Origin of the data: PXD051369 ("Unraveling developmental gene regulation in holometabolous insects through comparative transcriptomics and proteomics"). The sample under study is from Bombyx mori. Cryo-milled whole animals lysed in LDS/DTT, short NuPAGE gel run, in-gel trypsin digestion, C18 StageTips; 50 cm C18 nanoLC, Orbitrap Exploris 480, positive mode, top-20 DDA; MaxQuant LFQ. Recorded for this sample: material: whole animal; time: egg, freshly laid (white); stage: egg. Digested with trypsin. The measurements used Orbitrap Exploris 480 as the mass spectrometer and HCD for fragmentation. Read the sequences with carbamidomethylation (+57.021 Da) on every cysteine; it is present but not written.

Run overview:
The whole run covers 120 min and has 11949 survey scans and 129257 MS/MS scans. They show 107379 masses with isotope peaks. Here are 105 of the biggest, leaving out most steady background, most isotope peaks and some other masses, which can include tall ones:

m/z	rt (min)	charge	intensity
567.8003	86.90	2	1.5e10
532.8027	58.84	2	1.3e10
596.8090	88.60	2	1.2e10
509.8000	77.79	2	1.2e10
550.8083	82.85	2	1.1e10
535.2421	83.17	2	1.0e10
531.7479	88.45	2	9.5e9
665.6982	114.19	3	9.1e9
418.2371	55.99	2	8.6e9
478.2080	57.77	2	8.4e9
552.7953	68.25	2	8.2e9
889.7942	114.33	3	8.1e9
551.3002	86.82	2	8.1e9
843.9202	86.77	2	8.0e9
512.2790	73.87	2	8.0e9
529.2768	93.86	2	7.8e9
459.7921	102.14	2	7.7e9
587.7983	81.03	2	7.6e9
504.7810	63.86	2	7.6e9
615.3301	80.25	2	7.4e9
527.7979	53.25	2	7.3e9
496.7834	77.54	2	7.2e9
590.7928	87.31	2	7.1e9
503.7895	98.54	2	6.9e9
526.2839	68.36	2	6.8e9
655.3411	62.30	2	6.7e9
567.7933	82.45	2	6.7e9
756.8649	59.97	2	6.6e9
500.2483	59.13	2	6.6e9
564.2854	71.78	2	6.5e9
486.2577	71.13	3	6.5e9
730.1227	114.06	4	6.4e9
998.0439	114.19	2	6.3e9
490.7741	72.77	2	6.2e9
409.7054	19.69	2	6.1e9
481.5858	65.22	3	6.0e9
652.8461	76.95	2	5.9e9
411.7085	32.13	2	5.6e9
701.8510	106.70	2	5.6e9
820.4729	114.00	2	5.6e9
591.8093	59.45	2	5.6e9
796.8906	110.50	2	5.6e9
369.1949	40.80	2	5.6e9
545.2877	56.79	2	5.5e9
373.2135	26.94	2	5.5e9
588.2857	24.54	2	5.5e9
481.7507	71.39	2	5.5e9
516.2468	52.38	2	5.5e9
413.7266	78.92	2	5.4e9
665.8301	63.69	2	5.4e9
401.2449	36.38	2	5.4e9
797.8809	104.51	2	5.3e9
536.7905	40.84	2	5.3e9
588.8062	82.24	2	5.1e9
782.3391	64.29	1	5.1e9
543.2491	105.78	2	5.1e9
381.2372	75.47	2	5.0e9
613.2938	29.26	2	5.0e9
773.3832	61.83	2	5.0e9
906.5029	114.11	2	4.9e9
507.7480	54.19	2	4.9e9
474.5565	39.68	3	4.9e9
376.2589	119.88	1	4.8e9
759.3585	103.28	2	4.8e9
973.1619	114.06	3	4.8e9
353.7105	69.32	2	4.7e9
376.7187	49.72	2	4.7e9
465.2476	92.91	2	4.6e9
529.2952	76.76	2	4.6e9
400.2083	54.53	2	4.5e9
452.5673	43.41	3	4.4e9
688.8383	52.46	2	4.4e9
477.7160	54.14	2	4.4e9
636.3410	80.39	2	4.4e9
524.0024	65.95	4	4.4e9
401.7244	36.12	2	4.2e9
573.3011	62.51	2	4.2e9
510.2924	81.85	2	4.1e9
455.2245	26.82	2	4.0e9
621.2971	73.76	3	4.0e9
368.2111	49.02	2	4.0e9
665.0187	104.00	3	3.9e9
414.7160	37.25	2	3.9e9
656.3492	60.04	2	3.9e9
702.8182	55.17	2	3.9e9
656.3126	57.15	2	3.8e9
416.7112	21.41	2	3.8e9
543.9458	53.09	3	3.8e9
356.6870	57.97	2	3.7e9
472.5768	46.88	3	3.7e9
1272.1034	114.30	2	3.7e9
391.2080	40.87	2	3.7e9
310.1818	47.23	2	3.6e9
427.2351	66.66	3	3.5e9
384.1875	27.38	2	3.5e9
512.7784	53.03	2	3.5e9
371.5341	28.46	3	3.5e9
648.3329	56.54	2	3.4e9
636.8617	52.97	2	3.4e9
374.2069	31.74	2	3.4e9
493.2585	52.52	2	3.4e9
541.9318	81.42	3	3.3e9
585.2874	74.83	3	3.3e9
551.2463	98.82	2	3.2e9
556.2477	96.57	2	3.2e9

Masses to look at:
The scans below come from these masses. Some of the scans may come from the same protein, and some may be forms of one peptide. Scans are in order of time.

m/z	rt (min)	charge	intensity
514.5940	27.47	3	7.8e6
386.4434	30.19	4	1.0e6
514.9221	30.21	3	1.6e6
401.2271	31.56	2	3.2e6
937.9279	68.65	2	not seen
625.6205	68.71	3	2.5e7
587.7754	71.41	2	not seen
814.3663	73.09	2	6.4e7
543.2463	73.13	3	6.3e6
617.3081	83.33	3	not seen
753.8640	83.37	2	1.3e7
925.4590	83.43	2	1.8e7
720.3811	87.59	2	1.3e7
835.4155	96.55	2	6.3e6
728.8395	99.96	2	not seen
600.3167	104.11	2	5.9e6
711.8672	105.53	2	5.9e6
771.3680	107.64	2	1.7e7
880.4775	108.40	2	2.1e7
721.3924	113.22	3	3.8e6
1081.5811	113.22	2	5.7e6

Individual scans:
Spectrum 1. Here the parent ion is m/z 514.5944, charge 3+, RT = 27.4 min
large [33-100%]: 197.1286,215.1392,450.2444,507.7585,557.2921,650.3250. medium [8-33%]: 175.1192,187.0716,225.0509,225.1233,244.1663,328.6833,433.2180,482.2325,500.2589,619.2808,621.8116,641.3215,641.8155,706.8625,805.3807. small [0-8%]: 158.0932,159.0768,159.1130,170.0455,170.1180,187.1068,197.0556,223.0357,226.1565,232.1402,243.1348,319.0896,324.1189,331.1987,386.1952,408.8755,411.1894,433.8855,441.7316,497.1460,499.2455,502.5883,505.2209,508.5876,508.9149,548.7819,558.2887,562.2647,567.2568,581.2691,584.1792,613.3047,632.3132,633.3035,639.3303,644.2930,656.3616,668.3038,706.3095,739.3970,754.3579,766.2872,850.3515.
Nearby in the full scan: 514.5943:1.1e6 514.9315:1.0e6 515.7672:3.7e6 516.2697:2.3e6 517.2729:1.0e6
Assignments:
m/z 175.1192: y1 +R
m/z 500.2589: y4 +PNN
m/z 656.3616: y5 +R
m/z 328.6833: y5^2
m/z 450.2444: y7^2 +KD
m/z 507.7585: y8^2 +D
m/z 557.2921: y9^2 +V
m/z 621.8116: y10^2 +E
m/z 650.3250: y11^2 +G
m/z 433.8855: y11^3
m/z 706.8625: y12^2 +L
m/z 243.1348: b2 +EL
m/z 386.1952: b7^2
m/z 158.0932: y1-NH3
m/z 639.3303: y5-NH3
m/z 441.7316: y7-NH3^2
m/z 499.2455: y8-NH3^2
m/z 548.7819: y9-NH3^2
m/z 613.3047: y10-NH3^2
m/z 641.3215: y11-H2O^2
m/z 641.8155: y11-NH3^2
m/z 225.1233: b2-H2O
m/z 411.1894: b4-H2O
m/z 754.3579: b7-NH3
m/z 215.1392: a2
m/z 508.5876: prec-H2O^3
m/z 508.9149: prec-NH3^3
m/z 159.0768: internal GE-CO
m/z 187.0716: internal GE
Sequence: ELGEVDKDRPNNR
Probability: 99%
Protein: Regucalcin (101745878, A0A8R2APY2)

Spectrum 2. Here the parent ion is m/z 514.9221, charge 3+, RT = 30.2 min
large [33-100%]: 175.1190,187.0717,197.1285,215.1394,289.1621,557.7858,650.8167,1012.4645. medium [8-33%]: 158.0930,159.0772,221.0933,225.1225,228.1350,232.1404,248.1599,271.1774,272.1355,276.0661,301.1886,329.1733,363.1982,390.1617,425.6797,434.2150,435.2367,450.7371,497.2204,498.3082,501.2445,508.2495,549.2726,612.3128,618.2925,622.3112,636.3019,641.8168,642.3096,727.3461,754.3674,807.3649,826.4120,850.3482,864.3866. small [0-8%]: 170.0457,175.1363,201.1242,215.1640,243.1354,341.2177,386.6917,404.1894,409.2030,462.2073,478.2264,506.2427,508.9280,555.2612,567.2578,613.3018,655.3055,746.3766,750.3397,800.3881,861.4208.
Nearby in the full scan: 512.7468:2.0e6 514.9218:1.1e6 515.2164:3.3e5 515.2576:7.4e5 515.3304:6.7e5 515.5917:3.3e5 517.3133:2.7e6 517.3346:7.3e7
Against scan 1, the neutral mass is about 0.98 Da heavier. Recurring here: that scan's b2 and y1. Moved by the same mass, divided by the ion's charge: that scan's y4 to 501.2445, y5^2 to 329.1733, y7^2 to 450.7371, y8^2 to 508.2495, y9^2 to 557.7858.
Assignments:
m/z 175.1190: y1 +R
m/z 289.1621: y2 +N
m/z 404.1894: y3 +N[+0.9840]
m/z 501.2445: y4 +P
m/z 329.1733: y5^2 +R
m/z 386.6917: y6^2 +D
m/z 450.7371: y7^2 +K
m/z 508.2495: y8^2 +D
m/z 557.7858: y9^2 +V
m/z 622.3112: y10^2 +E
m/z 650.8167: y11^2 +G
m/z 434.2150: y11^3
m/z 243.1354: b2 +EL
m/z 158.0930: y1-NH3
m/z 272.1355: y2-NH3
m/z 549.2726: y9-NH3^2
m/z 613.3018: y10-H2O^2
m/z 641.8168: y11-H2O^2
m/z 642.3096: y11-NH3^2
m/z 225.1225: b2-H2O
m/z 754.3674: b7-NH3
m/z 215.1394: a2
m/z 159.0772: internal GE-CO
m/z 187.0717: internal GE
Sequence: ELGEVDKDRPN[+0.9840]NR
Probability: 95%
Protein: Regucalcin (101745878, A0A8R2APY2)

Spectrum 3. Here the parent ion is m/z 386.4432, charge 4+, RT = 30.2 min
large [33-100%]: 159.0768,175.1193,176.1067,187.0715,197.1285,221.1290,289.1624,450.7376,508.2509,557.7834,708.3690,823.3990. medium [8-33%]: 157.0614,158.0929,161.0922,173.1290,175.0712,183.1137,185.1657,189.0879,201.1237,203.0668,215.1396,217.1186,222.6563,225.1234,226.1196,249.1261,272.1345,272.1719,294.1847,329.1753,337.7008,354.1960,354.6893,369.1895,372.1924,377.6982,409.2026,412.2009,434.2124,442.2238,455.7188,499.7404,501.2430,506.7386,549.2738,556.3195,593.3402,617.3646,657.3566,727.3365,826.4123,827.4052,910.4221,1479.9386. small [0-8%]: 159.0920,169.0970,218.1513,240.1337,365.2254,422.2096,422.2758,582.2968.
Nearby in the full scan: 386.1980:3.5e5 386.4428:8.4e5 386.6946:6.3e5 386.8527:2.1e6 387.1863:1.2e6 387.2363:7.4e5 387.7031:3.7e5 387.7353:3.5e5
The same neutral mass as scan 2, in a different charge state and at about the same time. Recurring here: that scan's y1, y2, y4, y5^2, y7^2, y8^2, y9^2 and y11^3.
Assignments:
m/z 175.1193: y1 +R
m/z 289.1624: y2 +N
m/z 501.2430: y4 +PN[+0.9840]
m/z 329.1753: y5^2 +R
m/z 450.7376: y7^2 +KD
m/z 508.2509: y8^2 +D
m/z 557.7834: y9^2 +V
m/z 372.1924: y9^3
m/z 434.2124: y11^3 +GE
m/z 158.0929: y1-NH3
m/z 272.1345: y2-NH3
m/z 442.2238: y7-NH3^2
m/z 499.7404: y8-NH3^2
m/z 549.2738: y9-NH3^2
m/z 225.1234: b2-H2O
m/z 215.1396: a2
m/z 369.1895: internal DRP
Sequence: ELGEVDKDRPN[+0.9840]NR
Probability: 98%
Protein: Regucalcin (101745878, A0A8R2APY2)

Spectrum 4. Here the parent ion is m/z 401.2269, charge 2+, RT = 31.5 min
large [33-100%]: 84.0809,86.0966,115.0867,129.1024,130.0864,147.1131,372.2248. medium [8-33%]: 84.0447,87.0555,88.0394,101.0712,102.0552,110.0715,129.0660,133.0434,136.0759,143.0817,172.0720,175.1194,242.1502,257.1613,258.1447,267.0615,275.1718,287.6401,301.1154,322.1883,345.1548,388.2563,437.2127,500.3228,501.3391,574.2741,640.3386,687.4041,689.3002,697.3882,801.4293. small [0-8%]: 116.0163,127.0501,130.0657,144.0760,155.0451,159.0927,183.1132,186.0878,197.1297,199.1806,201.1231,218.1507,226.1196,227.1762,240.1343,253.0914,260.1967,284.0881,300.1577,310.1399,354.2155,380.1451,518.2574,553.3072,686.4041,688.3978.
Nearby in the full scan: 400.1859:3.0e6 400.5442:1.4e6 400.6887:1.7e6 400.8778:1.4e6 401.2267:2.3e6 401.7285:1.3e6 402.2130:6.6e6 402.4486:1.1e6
Assignments:
m/z 147.1131: y1 +K
m/z 275.1718: y2 +Q
m/z 388.2563: y3 +L
m/z 501.3391: y4 +I
m/z 687.4041: y6 +GE
m/z 172.0720: b2 +NG
m/z 301.1154: b3 +E
m/z 129.1024: y1-H2O
m/z 130.0864: y1-NH3
m/z 257.1613: y2-H2O
m/z 258.1447: y2-NH3
m/z 155.0451: b2-NH3
m/z 284.0881: b3-NH3
m/z 87.0555: a1
m/z 144.0760: a2
m/z 300.1577: internal GEI
m/z 84.0447: imm. E-H2O
m/z 84.0809: imm. K-NH3
m/z 86.0966: imm. L/I
m/z 101.0712: imm. Q
m/z 102.0552: imm. E
Sequence: NGEILQK
Probability: 99%
Protein: Regucalcin (101745878, A0A8R2APY2)

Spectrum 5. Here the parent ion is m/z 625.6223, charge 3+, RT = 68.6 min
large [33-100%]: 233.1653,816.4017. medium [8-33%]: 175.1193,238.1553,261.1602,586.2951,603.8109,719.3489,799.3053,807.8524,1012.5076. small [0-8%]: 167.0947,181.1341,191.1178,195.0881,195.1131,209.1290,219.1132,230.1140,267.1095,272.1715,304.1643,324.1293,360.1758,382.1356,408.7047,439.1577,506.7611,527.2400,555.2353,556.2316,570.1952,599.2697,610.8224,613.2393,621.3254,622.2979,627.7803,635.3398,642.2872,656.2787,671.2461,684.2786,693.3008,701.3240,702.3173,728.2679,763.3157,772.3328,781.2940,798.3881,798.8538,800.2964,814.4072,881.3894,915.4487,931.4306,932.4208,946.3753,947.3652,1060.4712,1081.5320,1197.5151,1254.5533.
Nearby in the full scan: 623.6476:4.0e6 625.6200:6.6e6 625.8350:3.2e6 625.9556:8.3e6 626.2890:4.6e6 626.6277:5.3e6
Assignments:
m/z 175.1193: y1 +R
m/z 304.1643: y2 +E
m/z 622.2979: y5 +GNF
m/z 719.3489: y6 +P
m/z 360.1758: y6^2
m/z 816.4017: y7 +P
m/z 408.7047: y7^2
m/z 931.4306: y8 +D
m/z 1060.4712: y9 +E
m/z 599.2697: y10^2 +H
m/z 1254.5533: y11 +G
m/z 627.7803: y11^2
m/z 693.3008: y12^2 +M
m/z 772.3328: y14^2 +GT
m/z 807.8524: y15^2 +A
m/z 881.3894: y16^2 +F
m/z 261.1602: b2 +LF
m/z 702.3173: y6-NH3
m/z 798.3881: y7-H2O
m/z 798.8538: y15-H2O^2
m/z 233.1653: a2
m/z 167.0947: internal GH-CO
m/z 191.1178: internal FA-CO
m/z 195.0881: internal GH
m/z 195.1131: internal PP
m/z 219.1132: internal FA
m/z 230.1140: internal AGT
m/z 267.1095: internal HE
m/z 324.1293: internal GHE
m/z 382.1356: internal HED
m/z 439.1577: internal GHED
m/z 642.2872: internal PPGNFE
Sequence: LFAGTMGHEDPPGNFER
Probability: 99%
Protein: Regucalcin (101745878, A0A8R2APY2)

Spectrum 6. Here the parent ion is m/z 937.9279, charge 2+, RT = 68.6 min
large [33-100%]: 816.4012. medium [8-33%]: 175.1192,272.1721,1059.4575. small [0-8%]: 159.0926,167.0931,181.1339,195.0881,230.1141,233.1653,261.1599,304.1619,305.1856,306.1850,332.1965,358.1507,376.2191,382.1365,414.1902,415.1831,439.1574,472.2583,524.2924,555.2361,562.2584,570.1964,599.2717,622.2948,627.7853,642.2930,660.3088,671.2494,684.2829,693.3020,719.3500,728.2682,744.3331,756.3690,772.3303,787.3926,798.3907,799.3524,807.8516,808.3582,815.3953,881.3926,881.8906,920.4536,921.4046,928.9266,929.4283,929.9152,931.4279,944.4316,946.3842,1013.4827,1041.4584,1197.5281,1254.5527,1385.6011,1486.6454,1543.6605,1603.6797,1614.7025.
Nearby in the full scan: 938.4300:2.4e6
Same neutral mass as scan 5, at another charge and at about the same time. Recurring here: scan 5's y8, y10^2, y11, y11^2, y12^2, y14^2, y15^2 and y16^2.
Assignments:
m/z 175.1192: y1 +R
m/z 304.1619: y2 +E
m/z 622.2948: y5 +GNF
m/z 719.3500: y6 +P
m/z 816.4012: y7 +P
m/z 931.4279: y8 +D
m/z 1197.5281: y10 +HE
m/z 599.2717: y10^2
m/z 1254.5527: y11 +G
m/z 627.7853: y11^2
m/z 1385.6011: y12 +M
m/z 693.3020: y12^2
m/z 1486.6454: y13 +T
m/z 1543.6605: y14 +G
m/z 772.3303: y14^2
m/z 1614.7025: y15 +A
m/z 807.8516: y15^2
m/z 881.3926: y16^2 +F
m/z 261.1599: b2 +LF
m/z 332.1965: b3 +A
m/z 815.3953: b8
m/z 944.4316: b9 +E
m/z 1059.4575: b10 +D
m/z 798.3907: y7-H2O
m/z 472.2583: b5-H2O
m/z 1041.4584: b10-H2O
m/z 233.1653: a2
m/z 787.3926: a8
m/z 928.9266: prec-H2O^2
m/z 929.4283: prec-NH3^2
m/z 167.0931: internal GH-CO
m/z 195.0881: internal GH
m/z 230.1141: internal AGT
m/z 382.1365: internal HED
m/z 439.1574: internal GHED
m/z 642.2930: internal PPGNFE
m/z 808.3582: y15^2 M+1
m/z 881.8906: y16^2 M+1
Sequence: LFAGTMGHEDPPGNFER
Probability: 99%
Protein: Regucalcin (101745878, A0A8R2APY2)

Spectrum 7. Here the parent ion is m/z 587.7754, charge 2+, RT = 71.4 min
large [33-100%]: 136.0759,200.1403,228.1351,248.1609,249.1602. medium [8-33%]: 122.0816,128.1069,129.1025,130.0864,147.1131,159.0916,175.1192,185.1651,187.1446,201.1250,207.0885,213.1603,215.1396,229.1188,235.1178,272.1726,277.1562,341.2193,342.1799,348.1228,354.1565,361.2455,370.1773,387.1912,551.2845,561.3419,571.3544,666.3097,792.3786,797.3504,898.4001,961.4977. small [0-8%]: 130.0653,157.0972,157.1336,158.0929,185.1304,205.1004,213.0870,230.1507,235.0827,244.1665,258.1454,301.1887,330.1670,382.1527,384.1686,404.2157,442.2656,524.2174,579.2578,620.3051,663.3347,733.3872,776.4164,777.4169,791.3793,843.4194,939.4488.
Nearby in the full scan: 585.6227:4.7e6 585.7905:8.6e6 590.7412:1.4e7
Assignments:
m/z 147.1131: y1 +K
m/z 404.2157: y3 +QE
m/z 551.2845: y4 +F
m/z 666.3097: y5 +D
m/z 797.3504: y6 +M
m/z 898.4001: y7 +T
m/z 277.1562: b2 +YI
m/z 129.1025: y1-H2O
m/z 130.0864: y1-NH3
m/z 258.1454: y2-H2O
m/z 387.1912: y3-NH3
m/z 249.1602: a2
m/z 348.1228: internal TMD
m/z 136.0759: imm. Y
Sequence: YITMDFQEK
Probability: 99%
Protein: EndoU domain-containing protein (A0A8R2DNY0)

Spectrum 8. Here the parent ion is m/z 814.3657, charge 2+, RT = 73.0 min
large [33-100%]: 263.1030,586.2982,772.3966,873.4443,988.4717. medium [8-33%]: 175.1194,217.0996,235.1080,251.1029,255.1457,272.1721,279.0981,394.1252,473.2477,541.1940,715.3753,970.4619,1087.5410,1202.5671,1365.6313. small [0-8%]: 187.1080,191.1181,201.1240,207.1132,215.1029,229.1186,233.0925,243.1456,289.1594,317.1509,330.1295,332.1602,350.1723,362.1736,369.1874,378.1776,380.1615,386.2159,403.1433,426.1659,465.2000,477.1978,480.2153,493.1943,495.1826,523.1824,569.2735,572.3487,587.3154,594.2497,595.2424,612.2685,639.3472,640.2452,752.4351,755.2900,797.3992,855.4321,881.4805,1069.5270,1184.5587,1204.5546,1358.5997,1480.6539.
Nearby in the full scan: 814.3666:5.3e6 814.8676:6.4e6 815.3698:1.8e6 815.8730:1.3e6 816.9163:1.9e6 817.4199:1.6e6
Assignments:
m/z 175.1194: y1 +R
m/z 272.1721: y2 +P
m/z 386.2159: y3 +N
m/z 473.2477: y4 +S
m/z 715.3753: y6 +EI
m/z 772.3966: y7 +G
m/z 873.4443: y8 +T
m/z 988.4717: y9 +D
m/z 1087.5410: y10 +V
m/z 1202.5671: y11 +D
m/z 1365.6313: y12 +Y
m/z 1480.6539: y13 +D
m/z 263.1030: b2 +FD
m/z 426.1659: b3 +Y
m/z 541.1940: b4 +D
m/z 755.2900: b6 +VD
m/z 255.1457: y2-NH3
m/z 369.1874: y3-NH3
m/z 855.4321: y8-H2O
m/z 970.4619: y9-H2O
m/z 1069.5270: y10-H2O
m/z 1184.5587: y11-H2O
m/z 523.1824: b4-H2O
m/z 235.1080: a2
m/z 187.1080: internal DV-CO
m/z 201.1240: internal IS
m/z 215.1029: internal DV
m/z 251.1029: internal DY-CO
m/z 279.0981: internal DY
m/z 330.1295: internal DVD
m/z 394.1252: internal DYD
m/z 493.1943: internal DYDV
Sequence: FDYDVDTGEISNPR
Probability: 99%
Protein: Regucalcin (101745878, A0A8R2APY2)

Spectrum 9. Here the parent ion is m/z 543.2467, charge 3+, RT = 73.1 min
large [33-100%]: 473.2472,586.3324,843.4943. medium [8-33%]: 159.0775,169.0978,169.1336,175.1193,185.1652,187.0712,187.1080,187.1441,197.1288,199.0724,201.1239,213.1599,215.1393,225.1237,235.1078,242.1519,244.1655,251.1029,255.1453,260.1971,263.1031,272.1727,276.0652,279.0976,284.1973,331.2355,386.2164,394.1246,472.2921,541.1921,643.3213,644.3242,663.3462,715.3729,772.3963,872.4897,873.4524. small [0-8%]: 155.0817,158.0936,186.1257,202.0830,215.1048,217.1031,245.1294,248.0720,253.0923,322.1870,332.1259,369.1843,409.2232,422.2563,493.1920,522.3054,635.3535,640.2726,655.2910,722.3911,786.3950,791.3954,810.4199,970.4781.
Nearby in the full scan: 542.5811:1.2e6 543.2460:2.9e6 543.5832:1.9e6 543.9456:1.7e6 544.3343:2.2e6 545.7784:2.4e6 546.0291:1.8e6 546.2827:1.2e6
Same neutral mass as scan 8, at another charge and at about the same time. Shared peaks include scan 8's b4, y1, y2, y3, y4, y6, y7 and y8.
Assignments:
m/z 175.1193: y1 +R
m/z 272.1727: y2 +P
m/z 386.2164: y3 +N
m/z 473.2472: y4 +S
m/z 586.3324: y5 +I
m/z 715.3729: y6 +E
m/z 772.3963: y7 +G
m/z 873.4524: y8 +T
m/z 263.1031: b2 +FD
m/z 541.1921: b4 +YD
m/z 158.0936: y1-NH3
m/z 255.1453: y2-NH3
m/z 369.1843: y3-NH3
m/z 235.1078: a2
m/z 159.0775: internal TG
m/z 187.0712: internal GE
m/z 187.1080: internal DV-CO
m/z 201.1239: internal IS
m/z 202.0830: internal SN
m/z 215.1048: internal DV
m/z 251.1029: internal DY-CO
m/z 279.0976: internal DY
m/z 394.1246: internal DYD
m/z 493.1920: internal DYDV
Sequence: FDYDVDTGEISNPR
Probability: 99%
Protein: Regucalcin (101745878, A0A8R2APY2)

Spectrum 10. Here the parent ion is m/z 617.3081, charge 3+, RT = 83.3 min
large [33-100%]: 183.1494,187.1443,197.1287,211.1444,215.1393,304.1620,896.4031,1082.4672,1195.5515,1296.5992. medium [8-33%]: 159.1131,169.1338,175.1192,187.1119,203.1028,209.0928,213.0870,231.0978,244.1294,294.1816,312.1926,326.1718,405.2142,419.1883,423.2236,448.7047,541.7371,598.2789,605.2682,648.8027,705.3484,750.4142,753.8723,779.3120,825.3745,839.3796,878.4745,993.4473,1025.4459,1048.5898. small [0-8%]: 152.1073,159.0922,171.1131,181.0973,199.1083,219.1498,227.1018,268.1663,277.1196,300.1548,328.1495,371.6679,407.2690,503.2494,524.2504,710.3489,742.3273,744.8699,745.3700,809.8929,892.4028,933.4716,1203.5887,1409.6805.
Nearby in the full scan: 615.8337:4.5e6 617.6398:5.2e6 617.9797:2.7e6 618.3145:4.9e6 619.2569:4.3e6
Assignments:
m/z 175.1192: y1 +R
m/z 304.1620: y2 +E
m/z 419.1883: y3 +D
m/z 605.2682: y4 +W
m/z 742.3273: y5 +H
m/z 371.6679: y5^2
m/z 839.3796: y6 +P
m/z 896.4031: y7 +G
m/z 448.7047: y7^2
m/z 1025.4459: y8 +E
m/z 1082.4672: y9 +G
m/z 541.7371: y9^2
m/z 1195.5515: y10 +L
m/z 598.2789: y10^2
m/z 1296.5992: y11 +T
m/z 648.8027: y11^2
m/z 1409.6805: y12 +L
m/z 705.3484: y12^2
m/z 753.8723: y13^2 +P
m/z 215.1393: b2 +IT
m/z 744.8699: y13-H2O^2
m/z 197.1287: b2-H2O
m/z 326.1718: b3-H2O
m/z 423.2236: b4-H2O
m/z 187.1443: a2
m/z 171.1131: internal LG
m/z 183.1494: internal PL-CO
m/z 199.1083: internal EP-CO
m/z 203.1028: internal TE-CO
m/z 209.0928: internal EP-H2O
m/z 211.1444: internal PL
m/z 213.0870: internal TE-H2O
m/z 227.1018: internal EP
m/z 231.0978: internal TE
m/z 294.1816: internal PLT-H2O
m/z 300.1548: internal LGE
m/z 312.1926: internal PLT
m/z 328.1495: internal TEP
m/z 159.0922: imm. W
m/z 745.3700: y13-H2O^2 M+1
Sequence: ITEPLTLGEGPHWDER
Probability: 99%
Protein: Regucalcin (101745878, A0A8R2APY2)

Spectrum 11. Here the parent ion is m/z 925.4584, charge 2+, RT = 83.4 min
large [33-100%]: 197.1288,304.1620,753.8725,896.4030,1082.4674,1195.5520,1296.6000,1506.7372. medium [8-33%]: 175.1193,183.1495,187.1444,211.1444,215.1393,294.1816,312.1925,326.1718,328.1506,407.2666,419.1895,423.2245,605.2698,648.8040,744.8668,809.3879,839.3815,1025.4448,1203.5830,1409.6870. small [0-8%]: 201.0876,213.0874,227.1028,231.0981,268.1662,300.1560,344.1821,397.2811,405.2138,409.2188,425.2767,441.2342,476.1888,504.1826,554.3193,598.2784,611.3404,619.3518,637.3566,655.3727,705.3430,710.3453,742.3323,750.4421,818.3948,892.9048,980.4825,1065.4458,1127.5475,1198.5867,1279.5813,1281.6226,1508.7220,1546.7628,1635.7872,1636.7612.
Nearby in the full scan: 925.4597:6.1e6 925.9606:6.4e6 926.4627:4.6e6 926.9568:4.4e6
Same neutral mass as scan 10, in a different charge state and at about the same time. Shared peaks include scan 10's y9, y10, y10^2, y11, y11^2, y12, y12^2 and y13^2.
Assignments:
m/z 175.1193: y1 +R
m/z 304.1620: y2 +E
m/z 419.1895: y3 +D
m/z 605.2698: y4 +W
m/z 742.3323: y5 +H
m/z 839.3815: y6 +P
m/z 896.4030: y7 +G
m/z 1025.4448: y8 +E
m/z 1082.4674: y9 +G
m/z 1195.5520: y10 +L
m/z 598.2784: y10^2
m/z 1296.6000: y11 +T
m/z 648.8040: y11^2
m/z 1409.6870: y12 +L
m/z 705.3430: y12^2
m/z 1506.7372: y13 +P
m/z 753.8725: y13^2
m/z 1635.7872: y14 +E
m/z 818.3948: y14^2
m/z 215.1393: b2 +IT
m/z 344.1821: b3 +E
m/z 441.2342: b4 +P
m/z 554.3193: b5 +L
m/z 655.3727: b6 +T
m/z 1546.7628: b14
m/z 1065.4458: y9-NH3
m/z 1279.5813: y11-NH3
m/z 744.8668: y13-H2O^2
m/z 809.3879: y14-H2O^2
m/z 197.1288: b2-H2O
m/z 326.1718: b3-H2O
m/z 423.2245: b4-H2O
m/z 637.3566: b6-H2O
m/z 750.4421: b7-H2O
m/z 187.1444: a2
m/z 183.1495: internal PL-CO
m/z 211.1444: internal PL
m/z 213.0874: internal TE-H2O
m/z 227.1028: internal EP
m/z 231.0981: internal TE
m/z 294.1816: internal PLT-H2O
m/z 300.1560: internal LGE
m/z 312.1925: internal PLT
m/z 328.1506: internal TEP
m/z 425.2767: internal PLTL
m/z 611.3404: internal PLTLGE
Sequence: ITEPLTLGEGPHWDER
Probability: 99%
Protein: Regucalcin (101745878, A0A8R2APY2)

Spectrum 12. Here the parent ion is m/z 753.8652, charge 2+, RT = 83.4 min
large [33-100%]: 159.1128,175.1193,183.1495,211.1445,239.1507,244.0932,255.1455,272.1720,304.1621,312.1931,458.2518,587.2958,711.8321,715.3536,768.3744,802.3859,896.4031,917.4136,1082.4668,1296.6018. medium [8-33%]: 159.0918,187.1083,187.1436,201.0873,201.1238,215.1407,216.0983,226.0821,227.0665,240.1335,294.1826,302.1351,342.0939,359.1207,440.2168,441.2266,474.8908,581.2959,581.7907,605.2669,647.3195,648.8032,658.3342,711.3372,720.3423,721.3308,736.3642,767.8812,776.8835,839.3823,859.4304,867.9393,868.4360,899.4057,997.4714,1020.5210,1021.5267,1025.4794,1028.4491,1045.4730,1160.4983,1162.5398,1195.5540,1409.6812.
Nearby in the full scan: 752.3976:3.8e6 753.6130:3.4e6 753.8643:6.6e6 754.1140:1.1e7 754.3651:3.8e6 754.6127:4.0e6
Relative to scan 11, this peptide measures about 343.19 Da lighter. Shared peaks include that scan's y4, y6, y7, y9, y10, y11, y11^2 and y12. Shifted by that mass: scan 11's b6 to 312.1931 (b3 here).
Assignments:
m/z 175.1193: y1 +R
m/z 304.1621: y2 +E
m/z 605.2669: y4 +WD
m/z 839.3823: y6 +PH
m/z 896.4031: y7 +G
m/z 1082.4668: y9 +GE
m/z 1195.5540: y10 +L
m/z 1296.6018: y11 +T
m/z 648.8032: y11^2
m/z 1409.6812: y12 +L
m/z 211.1445: b2 +PL
m/z 312.1931: b3 +T
m/z 294.1826: b3-H2O
m/z 183.1495: a2
m/z 226.0821: internal GEG-H2O
m/z 244.0932: internal GEG
m/z 159.0918: imm. W
Sequence: PLTLGEGPHWDER
Probability: 90%
Protein: Regucalcin (101745878, A0A8R2APY2)

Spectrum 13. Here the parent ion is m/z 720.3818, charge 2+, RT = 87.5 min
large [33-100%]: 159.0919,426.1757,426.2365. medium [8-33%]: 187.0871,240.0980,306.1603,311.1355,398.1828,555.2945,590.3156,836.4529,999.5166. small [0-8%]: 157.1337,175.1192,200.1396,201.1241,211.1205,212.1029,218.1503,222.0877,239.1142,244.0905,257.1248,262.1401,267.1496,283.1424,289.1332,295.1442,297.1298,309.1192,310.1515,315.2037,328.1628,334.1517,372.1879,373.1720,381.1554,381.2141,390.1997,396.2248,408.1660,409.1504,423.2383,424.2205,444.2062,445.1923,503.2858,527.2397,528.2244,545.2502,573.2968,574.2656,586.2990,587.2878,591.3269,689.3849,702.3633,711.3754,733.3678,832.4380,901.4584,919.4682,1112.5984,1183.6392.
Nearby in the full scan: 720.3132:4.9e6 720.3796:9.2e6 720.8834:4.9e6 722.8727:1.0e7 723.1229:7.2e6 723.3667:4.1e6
Assignments:
m/z 262.1401: y2 +DK
m/z 390.1997: y3 +Q
m/z 503.2858: y4 +I
m/z 590.3156: y5 +S
m/z 689.3849: y6 +V
m/z 836.4529: y7 +F
m/z 999.5166: y8 +Y
m/z 1112.5984: y9 +L
m/z 1183.6392: y10 +A
m/z 257.1248: b2 +QQ
m/z 328.1628: b3 +A
m/z 372.1879: y3-H2O
m/z 373.1720: y3-NH3
m/z 239.1142: b2-H2O
m/z 240.0980: b2-NH3
m/z 310.1515: b3-H2O
m/z 311.1355: b3-NH3
m/z 423.2383: b4-H2O
m/z 424.2205: b4-NH3
m/z 586.2990: b5-H2O
m/z 587.2878: b5-NH3
m/z 733.3678: b6-H2O
m/z 832.4380: b7-H2O
m/z 919.4682: b8-H2O
m/z 711.3754: prec-H2O^2
m/z 444.2062: internal SIQD
Sequence: QQALYFVSIQDK
Probability: 99%
Protein: Regucalcin (101745878, A0A8R2APY2)

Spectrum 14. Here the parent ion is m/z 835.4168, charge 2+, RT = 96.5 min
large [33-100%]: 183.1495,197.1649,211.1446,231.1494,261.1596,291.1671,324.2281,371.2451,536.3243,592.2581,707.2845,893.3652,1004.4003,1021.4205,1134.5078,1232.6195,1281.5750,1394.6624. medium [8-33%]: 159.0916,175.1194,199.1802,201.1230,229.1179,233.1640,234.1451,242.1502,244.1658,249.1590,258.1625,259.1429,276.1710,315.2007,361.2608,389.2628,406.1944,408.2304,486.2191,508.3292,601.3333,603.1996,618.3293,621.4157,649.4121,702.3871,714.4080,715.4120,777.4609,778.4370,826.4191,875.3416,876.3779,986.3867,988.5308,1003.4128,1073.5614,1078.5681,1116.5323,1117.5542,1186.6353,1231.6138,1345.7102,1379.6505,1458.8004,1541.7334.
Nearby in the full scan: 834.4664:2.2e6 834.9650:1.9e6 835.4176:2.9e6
Assignments:
m/z 234.1451: y2 +SK
m/z 291.1671: y3 +G
m/z 406.1944: y4 +D
m/z 592.2581: y6 +GE
m/z 707.2845: y7 +D
m/z 893.3652: y8 +W
m/z 1021.4205: y9 +Q
m/z 1134.5078: y10 +I
m/z 1281.5750: y11 +F
m/z 1394.6624: y12 +L
m/z 1541.7334: y13 +F
m/z 276.1710: b2 +KF
m/z 536.3243: b4 +LF
m/z 649.4121: b5 +I
m/z 777.4609: b6 +Q
m/z 1078.5681: b8 +WD
m/z 1003.4128: y9-H2O
m/z 1004.4003: y9-NH3
m/z 258.1625: b2-H2O
m/z 259.1429: b2-NH3
m/z 371.2451: b3-H2O
m/z 361.2608: a3
m/z 508.3292: a4
m/z 621.4157: a5
m/z 233.1640: internal FL-CO
m/z 242.1502: internal IQ
m/z 261.1596: internal FL
m/z 408.2304: internal FLF
m/z 159.0916: imm. W
Sequence: KFLFIQWDGEDGSK
Probability: 99%
Protein: Regucalcin (101745878, A0A8R2APY2)
Further peaks fit a co-eluting peptide: LPLIDESSVLGTQAPK [z=2] - b2 211.1446, y2 244.1658, y3 315.2007, b3 324.2281, y6 601.3333, y12 1231.6138

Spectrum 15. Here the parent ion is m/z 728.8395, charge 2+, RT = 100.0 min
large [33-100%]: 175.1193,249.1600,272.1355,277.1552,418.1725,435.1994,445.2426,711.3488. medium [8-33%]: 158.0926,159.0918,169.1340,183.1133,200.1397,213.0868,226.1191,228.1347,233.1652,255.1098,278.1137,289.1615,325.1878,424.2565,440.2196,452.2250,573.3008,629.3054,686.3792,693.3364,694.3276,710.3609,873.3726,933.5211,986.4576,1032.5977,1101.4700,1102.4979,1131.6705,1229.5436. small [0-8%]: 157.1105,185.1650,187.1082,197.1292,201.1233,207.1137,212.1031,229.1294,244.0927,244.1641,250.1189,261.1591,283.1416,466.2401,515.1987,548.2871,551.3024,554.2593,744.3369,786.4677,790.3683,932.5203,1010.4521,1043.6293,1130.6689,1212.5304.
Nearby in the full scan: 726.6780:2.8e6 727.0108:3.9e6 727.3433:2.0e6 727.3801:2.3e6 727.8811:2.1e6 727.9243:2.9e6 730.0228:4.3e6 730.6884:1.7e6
Assignments:
m/z 175.1193: y1 +R
m/z 466.2401: y4 +FSG
m/z 629.3054: y5 +Y
m/z 744.3369: y6 +D
m/z 873.3726: y7 +E
m/z 986.4576: y8 +I
m/z 1229.5436: y10 +QD
m/z 228.1347: b2 +NL
m/z 158.0926: y1-NH3
m/z 1212.5304: y10-NH3
m/z 200.1397: a2
Sequence: NLQDIEDYFSGR
Probability: 99%
Protein: Putative sugar transporter protein 5 (ST5, D7R262)

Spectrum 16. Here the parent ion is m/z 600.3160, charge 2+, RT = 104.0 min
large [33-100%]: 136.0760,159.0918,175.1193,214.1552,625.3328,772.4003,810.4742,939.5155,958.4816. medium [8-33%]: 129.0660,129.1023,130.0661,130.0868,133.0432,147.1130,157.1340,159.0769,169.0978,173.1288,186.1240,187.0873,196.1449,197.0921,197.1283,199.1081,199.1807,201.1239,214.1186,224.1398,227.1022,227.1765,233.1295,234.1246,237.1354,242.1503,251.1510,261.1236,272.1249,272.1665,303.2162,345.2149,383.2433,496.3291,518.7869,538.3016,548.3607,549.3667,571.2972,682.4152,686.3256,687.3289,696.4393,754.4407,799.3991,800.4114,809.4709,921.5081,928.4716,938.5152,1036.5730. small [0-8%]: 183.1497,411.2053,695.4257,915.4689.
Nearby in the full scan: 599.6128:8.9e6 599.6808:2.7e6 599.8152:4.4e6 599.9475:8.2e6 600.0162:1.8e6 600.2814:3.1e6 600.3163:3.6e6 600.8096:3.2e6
Assignments:
m/z 175.1193: y1 +R
m/z 538.3016: y4 +LYS
m/z 625.3328: y5 +S
m/z 772.4003: y6 +F
m/z 958.4816: y7 +W
m/z 242.1503: b2 +QL
m/z 224.1398: b2-H2O
m/z 411.2053: b3-NH3
m/z 214.1552: a2
m/z 136.0760: imm. Y
m/z 159.0918: imm. W
Sequence: QLWFSLYSR
Probability: 99%
Protein: EndoU domain-containing protein (A0A8R2DNY0)
Further peaks fit a co-eluting peptide: YPENFFLLR [z=2] - b2 261.1236, y4 548.3607, y5 695.4257, y6 809.4709, y7 938.5152

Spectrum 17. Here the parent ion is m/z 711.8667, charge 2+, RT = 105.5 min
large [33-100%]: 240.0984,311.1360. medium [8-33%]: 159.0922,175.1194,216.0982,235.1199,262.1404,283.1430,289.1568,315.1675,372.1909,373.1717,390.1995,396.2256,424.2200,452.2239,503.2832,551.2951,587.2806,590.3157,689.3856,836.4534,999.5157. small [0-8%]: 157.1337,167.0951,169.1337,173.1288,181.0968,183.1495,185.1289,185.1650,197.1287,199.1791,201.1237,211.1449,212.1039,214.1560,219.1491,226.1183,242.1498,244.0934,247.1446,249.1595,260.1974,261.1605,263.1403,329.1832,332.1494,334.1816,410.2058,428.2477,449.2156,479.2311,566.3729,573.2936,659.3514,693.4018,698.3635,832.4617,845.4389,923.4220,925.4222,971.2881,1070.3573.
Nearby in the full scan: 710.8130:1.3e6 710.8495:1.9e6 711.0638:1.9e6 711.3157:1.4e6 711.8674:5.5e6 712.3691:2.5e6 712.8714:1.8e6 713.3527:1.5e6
Against scan 13, the neutral mass is about 17.03 Da lighter. Shared peaks include scan 13's y2, y3, y4, y5, y6, y7 and y8. Shifted by that mass: scan 13's b2 to 240.0984, b3 to 311.1360.
Assignments:
m/z 262.1404: y2 +DK
m/z 390.1995: y3 +Q
m/z 503.2832: y4 +I
m/z 590.3157: y5 +S
m/z 689.3856: y6 +V
m/z 836.4534: y7 +F
m/z 999.5157: y8 +Y
m/z 240.0984: b2 +[-17.0265]-QQ
m/z 311.1360: b3 +A
m/z 424.2200: b4 +L
m/z 587.2806: b5 +Y
m/z 372.1909: y3-H2O
m/z 373.1717: y3-NH3
m/z 573.2936: y5-NH3
m/z 212.1039: a2
m/z 283.1430: a3
m/z 396.2256: a4
m/z 157.1337: internal AL-CO
m/z 173.1288: internal SI-CO
m/z 185.1289: internal AL
m/z 201.1237: internal SI
m/z 214.1560: internal IQ-CO
m/z 216.0982: internal QD-CO
m/z 219.1491: internal FV-CO
m/z 242.1498: internal IQ
m/z 244.0934: internal QD
m/z 247.1446: internal FV
m/z 329.1832: internal SIQ
m/z 410.2058: internal YFV
Sequence: [-17.0265]-QQALYFVSIQDK
Probability: 99%
Protein: Regucalcin (101745878, A0A8R2APY2)

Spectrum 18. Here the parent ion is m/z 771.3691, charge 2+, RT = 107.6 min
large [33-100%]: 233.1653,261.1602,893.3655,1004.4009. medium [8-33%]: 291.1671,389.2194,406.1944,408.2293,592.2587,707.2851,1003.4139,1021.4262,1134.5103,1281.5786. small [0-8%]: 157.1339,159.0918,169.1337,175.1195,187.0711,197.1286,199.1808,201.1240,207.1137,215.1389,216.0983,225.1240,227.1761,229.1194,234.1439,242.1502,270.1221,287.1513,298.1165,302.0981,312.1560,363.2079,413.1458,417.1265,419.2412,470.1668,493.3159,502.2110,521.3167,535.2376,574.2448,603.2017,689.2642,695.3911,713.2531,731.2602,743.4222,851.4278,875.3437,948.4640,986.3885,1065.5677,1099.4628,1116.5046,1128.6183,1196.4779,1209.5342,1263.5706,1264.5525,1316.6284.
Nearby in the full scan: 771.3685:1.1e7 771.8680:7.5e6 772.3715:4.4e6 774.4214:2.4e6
Compared with scan 14, the neutral mass is about 128.10 Da lighter. The peaks in common include that scan's y3, y4, y6, y7, y8, y9, y10 and y11. Moved by the same mass: scan 14's b4 to 408.2293 (b3 here), b5 to 521.3167 (b4 here).
Assignments:
m/z 234.1439: y2 +SK
m/z 291.1671: y3 +G
m/z 406.1944: y4 +D
m/z 535.2376: y5 +E
m/z 592.2587: y6 +G
m/z 707.2851: y7 +D
m/z 893.3655: y8 +W
m/z 1021.4262: y9 +Q
m/z 1134.5103: y10 +I
m/z 1281.5786: y11 +F
m/z 261.1602: b2 +FL
m/z 408.2293: b3 +F
m/z 521.3167: b4 +I
m/z 574.2448: y6-H2O
m/z 1003.4139: y9-H2O
m/z 1004.4009: y9-NH3
m/z 502.2110: y9-H2O^2
m/z 1116.5046: y10-H2O
m/z 1263.5706: y11-H2O
m/z 1264.5525: y11-NH3
m/z 233.1653: a2
m/z 493.3159: a4
m/z 187.0711: internal GE
m/z 242.1502: internal IQ
m/z 302.0981: internal DGE
m/z 389.2194: internal FIQ
m/z 417.1265: internal DGED
m/z 159.0918: imm. W
Sequence: FLFIQWDGEDGSK
Probability: 99%
Protein: Regucalcin (101745878, A0A8R2APY2)

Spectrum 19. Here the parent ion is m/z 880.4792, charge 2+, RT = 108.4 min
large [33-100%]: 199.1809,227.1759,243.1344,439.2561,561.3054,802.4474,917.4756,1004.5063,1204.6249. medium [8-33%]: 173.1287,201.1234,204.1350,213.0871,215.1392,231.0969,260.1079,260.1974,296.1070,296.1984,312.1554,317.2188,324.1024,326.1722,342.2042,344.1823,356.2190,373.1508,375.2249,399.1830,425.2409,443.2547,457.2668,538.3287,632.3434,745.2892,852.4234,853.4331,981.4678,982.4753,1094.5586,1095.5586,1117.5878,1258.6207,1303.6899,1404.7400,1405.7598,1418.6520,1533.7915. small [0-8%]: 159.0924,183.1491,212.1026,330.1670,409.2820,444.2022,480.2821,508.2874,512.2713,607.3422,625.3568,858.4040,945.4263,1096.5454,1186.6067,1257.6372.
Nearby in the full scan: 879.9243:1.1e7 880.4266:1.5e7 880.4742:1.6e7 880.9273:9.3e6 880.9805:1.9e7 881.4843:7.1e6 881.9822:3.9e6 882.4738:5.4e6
Assignments:
m/z 260.1974: y2 +LK
m/z 375.2249: y3 +D
m/z 561.3054: y4 +W
m/z 632.3434: y5 +A
m/z 802.4474: y7 +GL
m/z 917.4756: y8 +N[+0.9840]
m/z 1004.5063: y9 +S
m/z 1117.5878: y10 +L
m/z 1204.6249: y11 +S
m/z 1303.6899: y12 +V
m/z 1404.7400: y13 +T
m/z 1533.7915: y14 +E
m/z 227.1759: b2 +II
m/z 356.2190: b3 +E
m/z 457.2668: b4 +T
m/z 1186.6067: y11-H2O
m/z 439.2561: b4-H2O
m/z 538.3287: b5-H2O
m/z 625.3568: b6-H2O
m/z 199.1809: a2
m/z 173.1287: internal TV-CO
m/z 201.1234: internal TV
m/z 213.0871: internal ET-H2O
m/z 215.1392: internal IE-CO
m/z 231.0969: internal ET
m/z 243.1344: internal IE
m/z 312.1554: internal ETV-H2O
m/z 326.1722: internal IET-H2O
m/z 330.1670: internal ETV
m/z 344.1823: internal IET
m/z 373.1508: internal AWD
m/z 443.2547: internal IETV
m/z 159.0924: imm. W
Sequence: IIETVSLSN[+0.9840]GLAWDLK
Probability: 99%
Protein: Regucalcin (101745878, A0A8R2APY2)

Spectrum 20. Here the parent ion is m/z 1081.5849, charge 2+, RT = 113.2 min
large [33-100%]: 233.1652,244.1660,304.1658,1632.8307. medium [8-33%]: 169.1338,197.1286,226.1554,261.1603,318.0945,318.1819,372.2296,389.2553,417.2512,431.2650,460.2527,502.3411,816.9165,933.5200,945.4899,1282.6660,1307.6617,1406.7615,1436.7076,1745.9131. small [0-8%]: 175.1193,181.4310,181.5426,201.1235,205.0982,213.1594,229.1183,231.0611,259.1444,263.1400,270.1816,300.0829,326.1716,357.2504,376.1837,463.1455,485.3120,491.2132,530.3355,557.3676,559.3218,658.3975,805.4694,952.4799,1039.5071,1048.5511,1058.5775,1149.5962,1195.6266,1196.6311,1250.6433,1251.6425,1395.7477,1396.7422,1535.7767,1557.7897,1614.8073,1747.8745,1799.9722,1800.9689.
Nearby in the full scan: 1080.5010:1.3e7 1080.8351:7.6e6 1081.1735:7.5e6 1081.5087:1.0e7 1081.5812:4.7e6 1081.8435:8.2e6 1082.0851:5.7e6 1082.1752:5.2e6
Assignments:
m/z 175.1193: y1 +R
m/z 460.2527: y4 +GVE
m/z 559.3218: y5 +V
m/z 658.3975: y6 +V
m/z 933.5200: y8 +QF
m/z 1048.5511: y9 +D
m/z 1149.5962: y10 +T
m/z 1250.6433: y11 +T
m/z 1307.6617: y12 +G
m/z 1436.7076: y13 +E
m/z 1535.7767: y14 +V
m/z 1632.8307: y15 +P
m/z 816.9165: y15^2
m/z 1745.9131: y16 +L
m/z 304.1658: b3 +VGF
m/z 417.2512: b4 +I
m/z 530.3355: b5 +L
m/z 1614.8073: y15-H2O
m/z 389.2553: a4
m/z 502.3411: a5
m/z 169.1338: internal PV-CO
m/z 197.1286: internal PV
m/z 201.1235: internal VE-CO
m/z 205.0982: internal GF
m/z 229.1183: internal VE
m/z 318.1819: internal GFI
m/z 326.1716: internal PVE
m/z 431.2650: internal GFIL
m/z 1251.6425: y11 M+1
Sequence: VGFILPVEGTTDQFVVGVER
Probability: 90%
Protein: Regucalcin (101745878, A0A8R2APY2)
Further peaks fit a co-eluting peptide: FIDDSYDEDNDIGTFVISHIGSEDSLLPK [z=3] - y2 244.1660, b2 261.1603, y3 357.2504, b4 491.2132, y5 557.3676, y9 945.4899, y10 1058.5775, y12 1282.6660, y13 1395.7477, y17 1799.9722

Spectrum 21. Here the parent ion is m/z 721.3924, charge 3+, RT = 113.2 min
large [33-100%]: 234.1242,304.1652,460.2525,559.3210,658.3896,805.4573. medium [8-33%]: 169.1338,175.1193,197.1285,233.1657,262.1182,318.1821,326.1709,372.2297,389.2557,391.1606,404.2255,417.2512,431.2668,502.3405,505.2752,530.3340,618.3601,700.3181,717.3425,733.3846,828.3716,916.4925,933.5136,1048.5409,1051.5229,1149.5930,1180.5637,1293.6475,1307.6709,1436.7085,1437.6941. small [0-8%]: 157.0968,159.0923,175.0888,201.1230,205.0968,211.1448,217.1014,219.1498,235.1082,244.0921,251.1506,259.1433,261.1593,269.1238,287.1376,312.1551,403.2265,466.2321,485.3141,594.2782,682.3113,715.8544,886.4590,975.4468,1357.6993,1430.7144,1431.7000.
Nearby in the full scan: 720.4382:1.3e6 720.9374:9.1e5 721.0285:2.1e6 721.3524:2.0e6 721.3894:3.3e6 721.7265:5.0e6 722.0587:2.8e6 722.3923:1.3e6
Same neutral mass as scan 20, in a different charge state and at about the same time. Shared peaks include that scan's y4, y5, y6, y8, y9, y10, y12 and y13.
Assignments:
m/z 175.1193: y1 +R
m/z 403.2265: y3 +VE
m/z 460.2525: y4 +G
m/z 559.3210: y5 +V
m/z 658.3896: y6 +V
m/z 805.4573: y7 +F
m/z 933.5136: y8 +Q
m/z 1048.5409: y9 +D
m/z 1149.5930: y10 +T
m/z 1307.6709: y12 +GT
m/z 1436.7085: y13 +E
m/z 157.0968: b2 +VG
m/z 304.1652: b3 +F
m/z 417.2512: b4 +I
m/z 530.3340: b5 +L
m/z 1357.6993: b13
m/z 287.1376: y2-NH3
m/z 916.4925: y8-NH3
m/z 389.2557: a4
m/z 502.3405: a5
m/z 169.1338: internal PV-CO
m/z 197.1285: internal PV
m/z 205.0968: internal GF
m/z 211.1448: internal LP
m/z 233.1657: internal FI-CO
m/z 244.0921: internal DQ
m/z 261.1593: internal FI
m/z 318.1821: internal GFI
m/z 326.1709: internal PVE
m/z 431.2668: internal GFIL
Sequence: VGFILPVEGTTDQFVVGVER
Probability: 90%
Protein: Regucalcin (101745878, A0A8R2APY2)
Further peaks fit a co-eluting peptide: NFELNIHLEGNFDLTGATR [z=3] - b2 262.1182, b3 391.1606, y4 404.2255, y5 505.2752, y6 618.3601, y7 733.3846, y10 1051.5229, y11 1180.5637, y12 1293.6475

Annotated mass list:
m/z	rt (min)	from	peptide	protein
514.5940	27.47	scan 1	ELGEVDKDRPNNR	Regucalcin (A0A8R2APY2)
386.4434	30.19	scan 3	ELGEVDKDRPN[+0.9840]NR	Regucalcin (A0A8R2APY2)
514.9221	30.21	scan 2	ELGEVDKDRPN[+0.9840]NR	Regucalcin (A0A8R2APY2)
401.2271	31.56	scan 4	NGEILQK	Regucalcin (A0A8R2APY2)
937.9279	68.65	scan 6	LFAGTMGHEDPPGNFER	Regucalcin (A0A8R2APY2)
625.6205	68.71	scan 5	LFAGTMGHEDPPGNFER	Regucalcin (A0A8R2APY2)
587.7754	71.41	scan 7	YITMDFQEK	EndoU domain-containing protein (A0A8R2DNY0)
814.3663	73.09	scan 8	FDYDVDTGEISNPR	Regucalcin (A0A8R2APY2)
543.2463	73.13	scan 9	FDYDVDTGEISNPR	Regucalcin (A0A8R2APY2)
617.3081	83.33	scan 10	ITEPLTLGEGPHWDER	Regucalcin (A0A8R2APY2)
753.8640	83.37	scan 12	PLTLGEGPHWDER	Regucalcin (A0A8R2APY2)
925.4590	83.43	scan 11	ITEPLTLGEGPHWDER	Regucalcin (A0A8R2APY2)
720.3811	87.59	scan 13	QQALYFVSIQDK	Regucalcin (A0A8R2APY2)
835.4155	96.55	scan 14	KFLFIQWDGEDGSK	Regucalcin (A0A8R2APY2)
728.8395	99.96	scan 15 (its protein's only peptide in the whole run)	NLQDIEDYFSGR	ST5 (rests on one peptide)
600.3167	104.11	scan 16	QLWFSLYSR	EndoU domain-containing protein (A0A8R2DNY0)
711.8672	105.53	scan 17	[-17.0265]-QQALYFVSIQDK	Regucalcin (A0A8R2APY2)
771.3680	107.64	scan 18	FLFIQWDGEDGSK	Regucalcin (A0A8R2APY2)
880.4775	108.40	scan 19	IIETVSLSN[+0.9840]GLAWDLK	Regucalcin (A0A8R2APY2)
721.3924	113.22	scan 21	VGFILPVEGTTDQFVVGVER	Regucalcin (A0A8R2APY2)
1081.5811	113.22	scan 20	VGFILPVEGTTDQFVVGVER	Regucalcin (A0A8R2APY2)

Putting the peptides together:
- Scans 1, 2, 3, 4, 5, 6, 8, 9, 10, 11, 12, 13, 14, 17, 18, 19, 20 and 21: 11 peptides of Regucalcin (101745878, A0A8R2APY2). These scans cover residues 8-35, 56-89, 95-107, 119-135, 154-169, 186-199 and 241-247 of its 306 residues.
- Scans 7 and 16: 2 peptides of EndoU domain-containing protein (A0A8R2DNY0). These scans cover residues 295-303 and 397-405 of its 536 residues.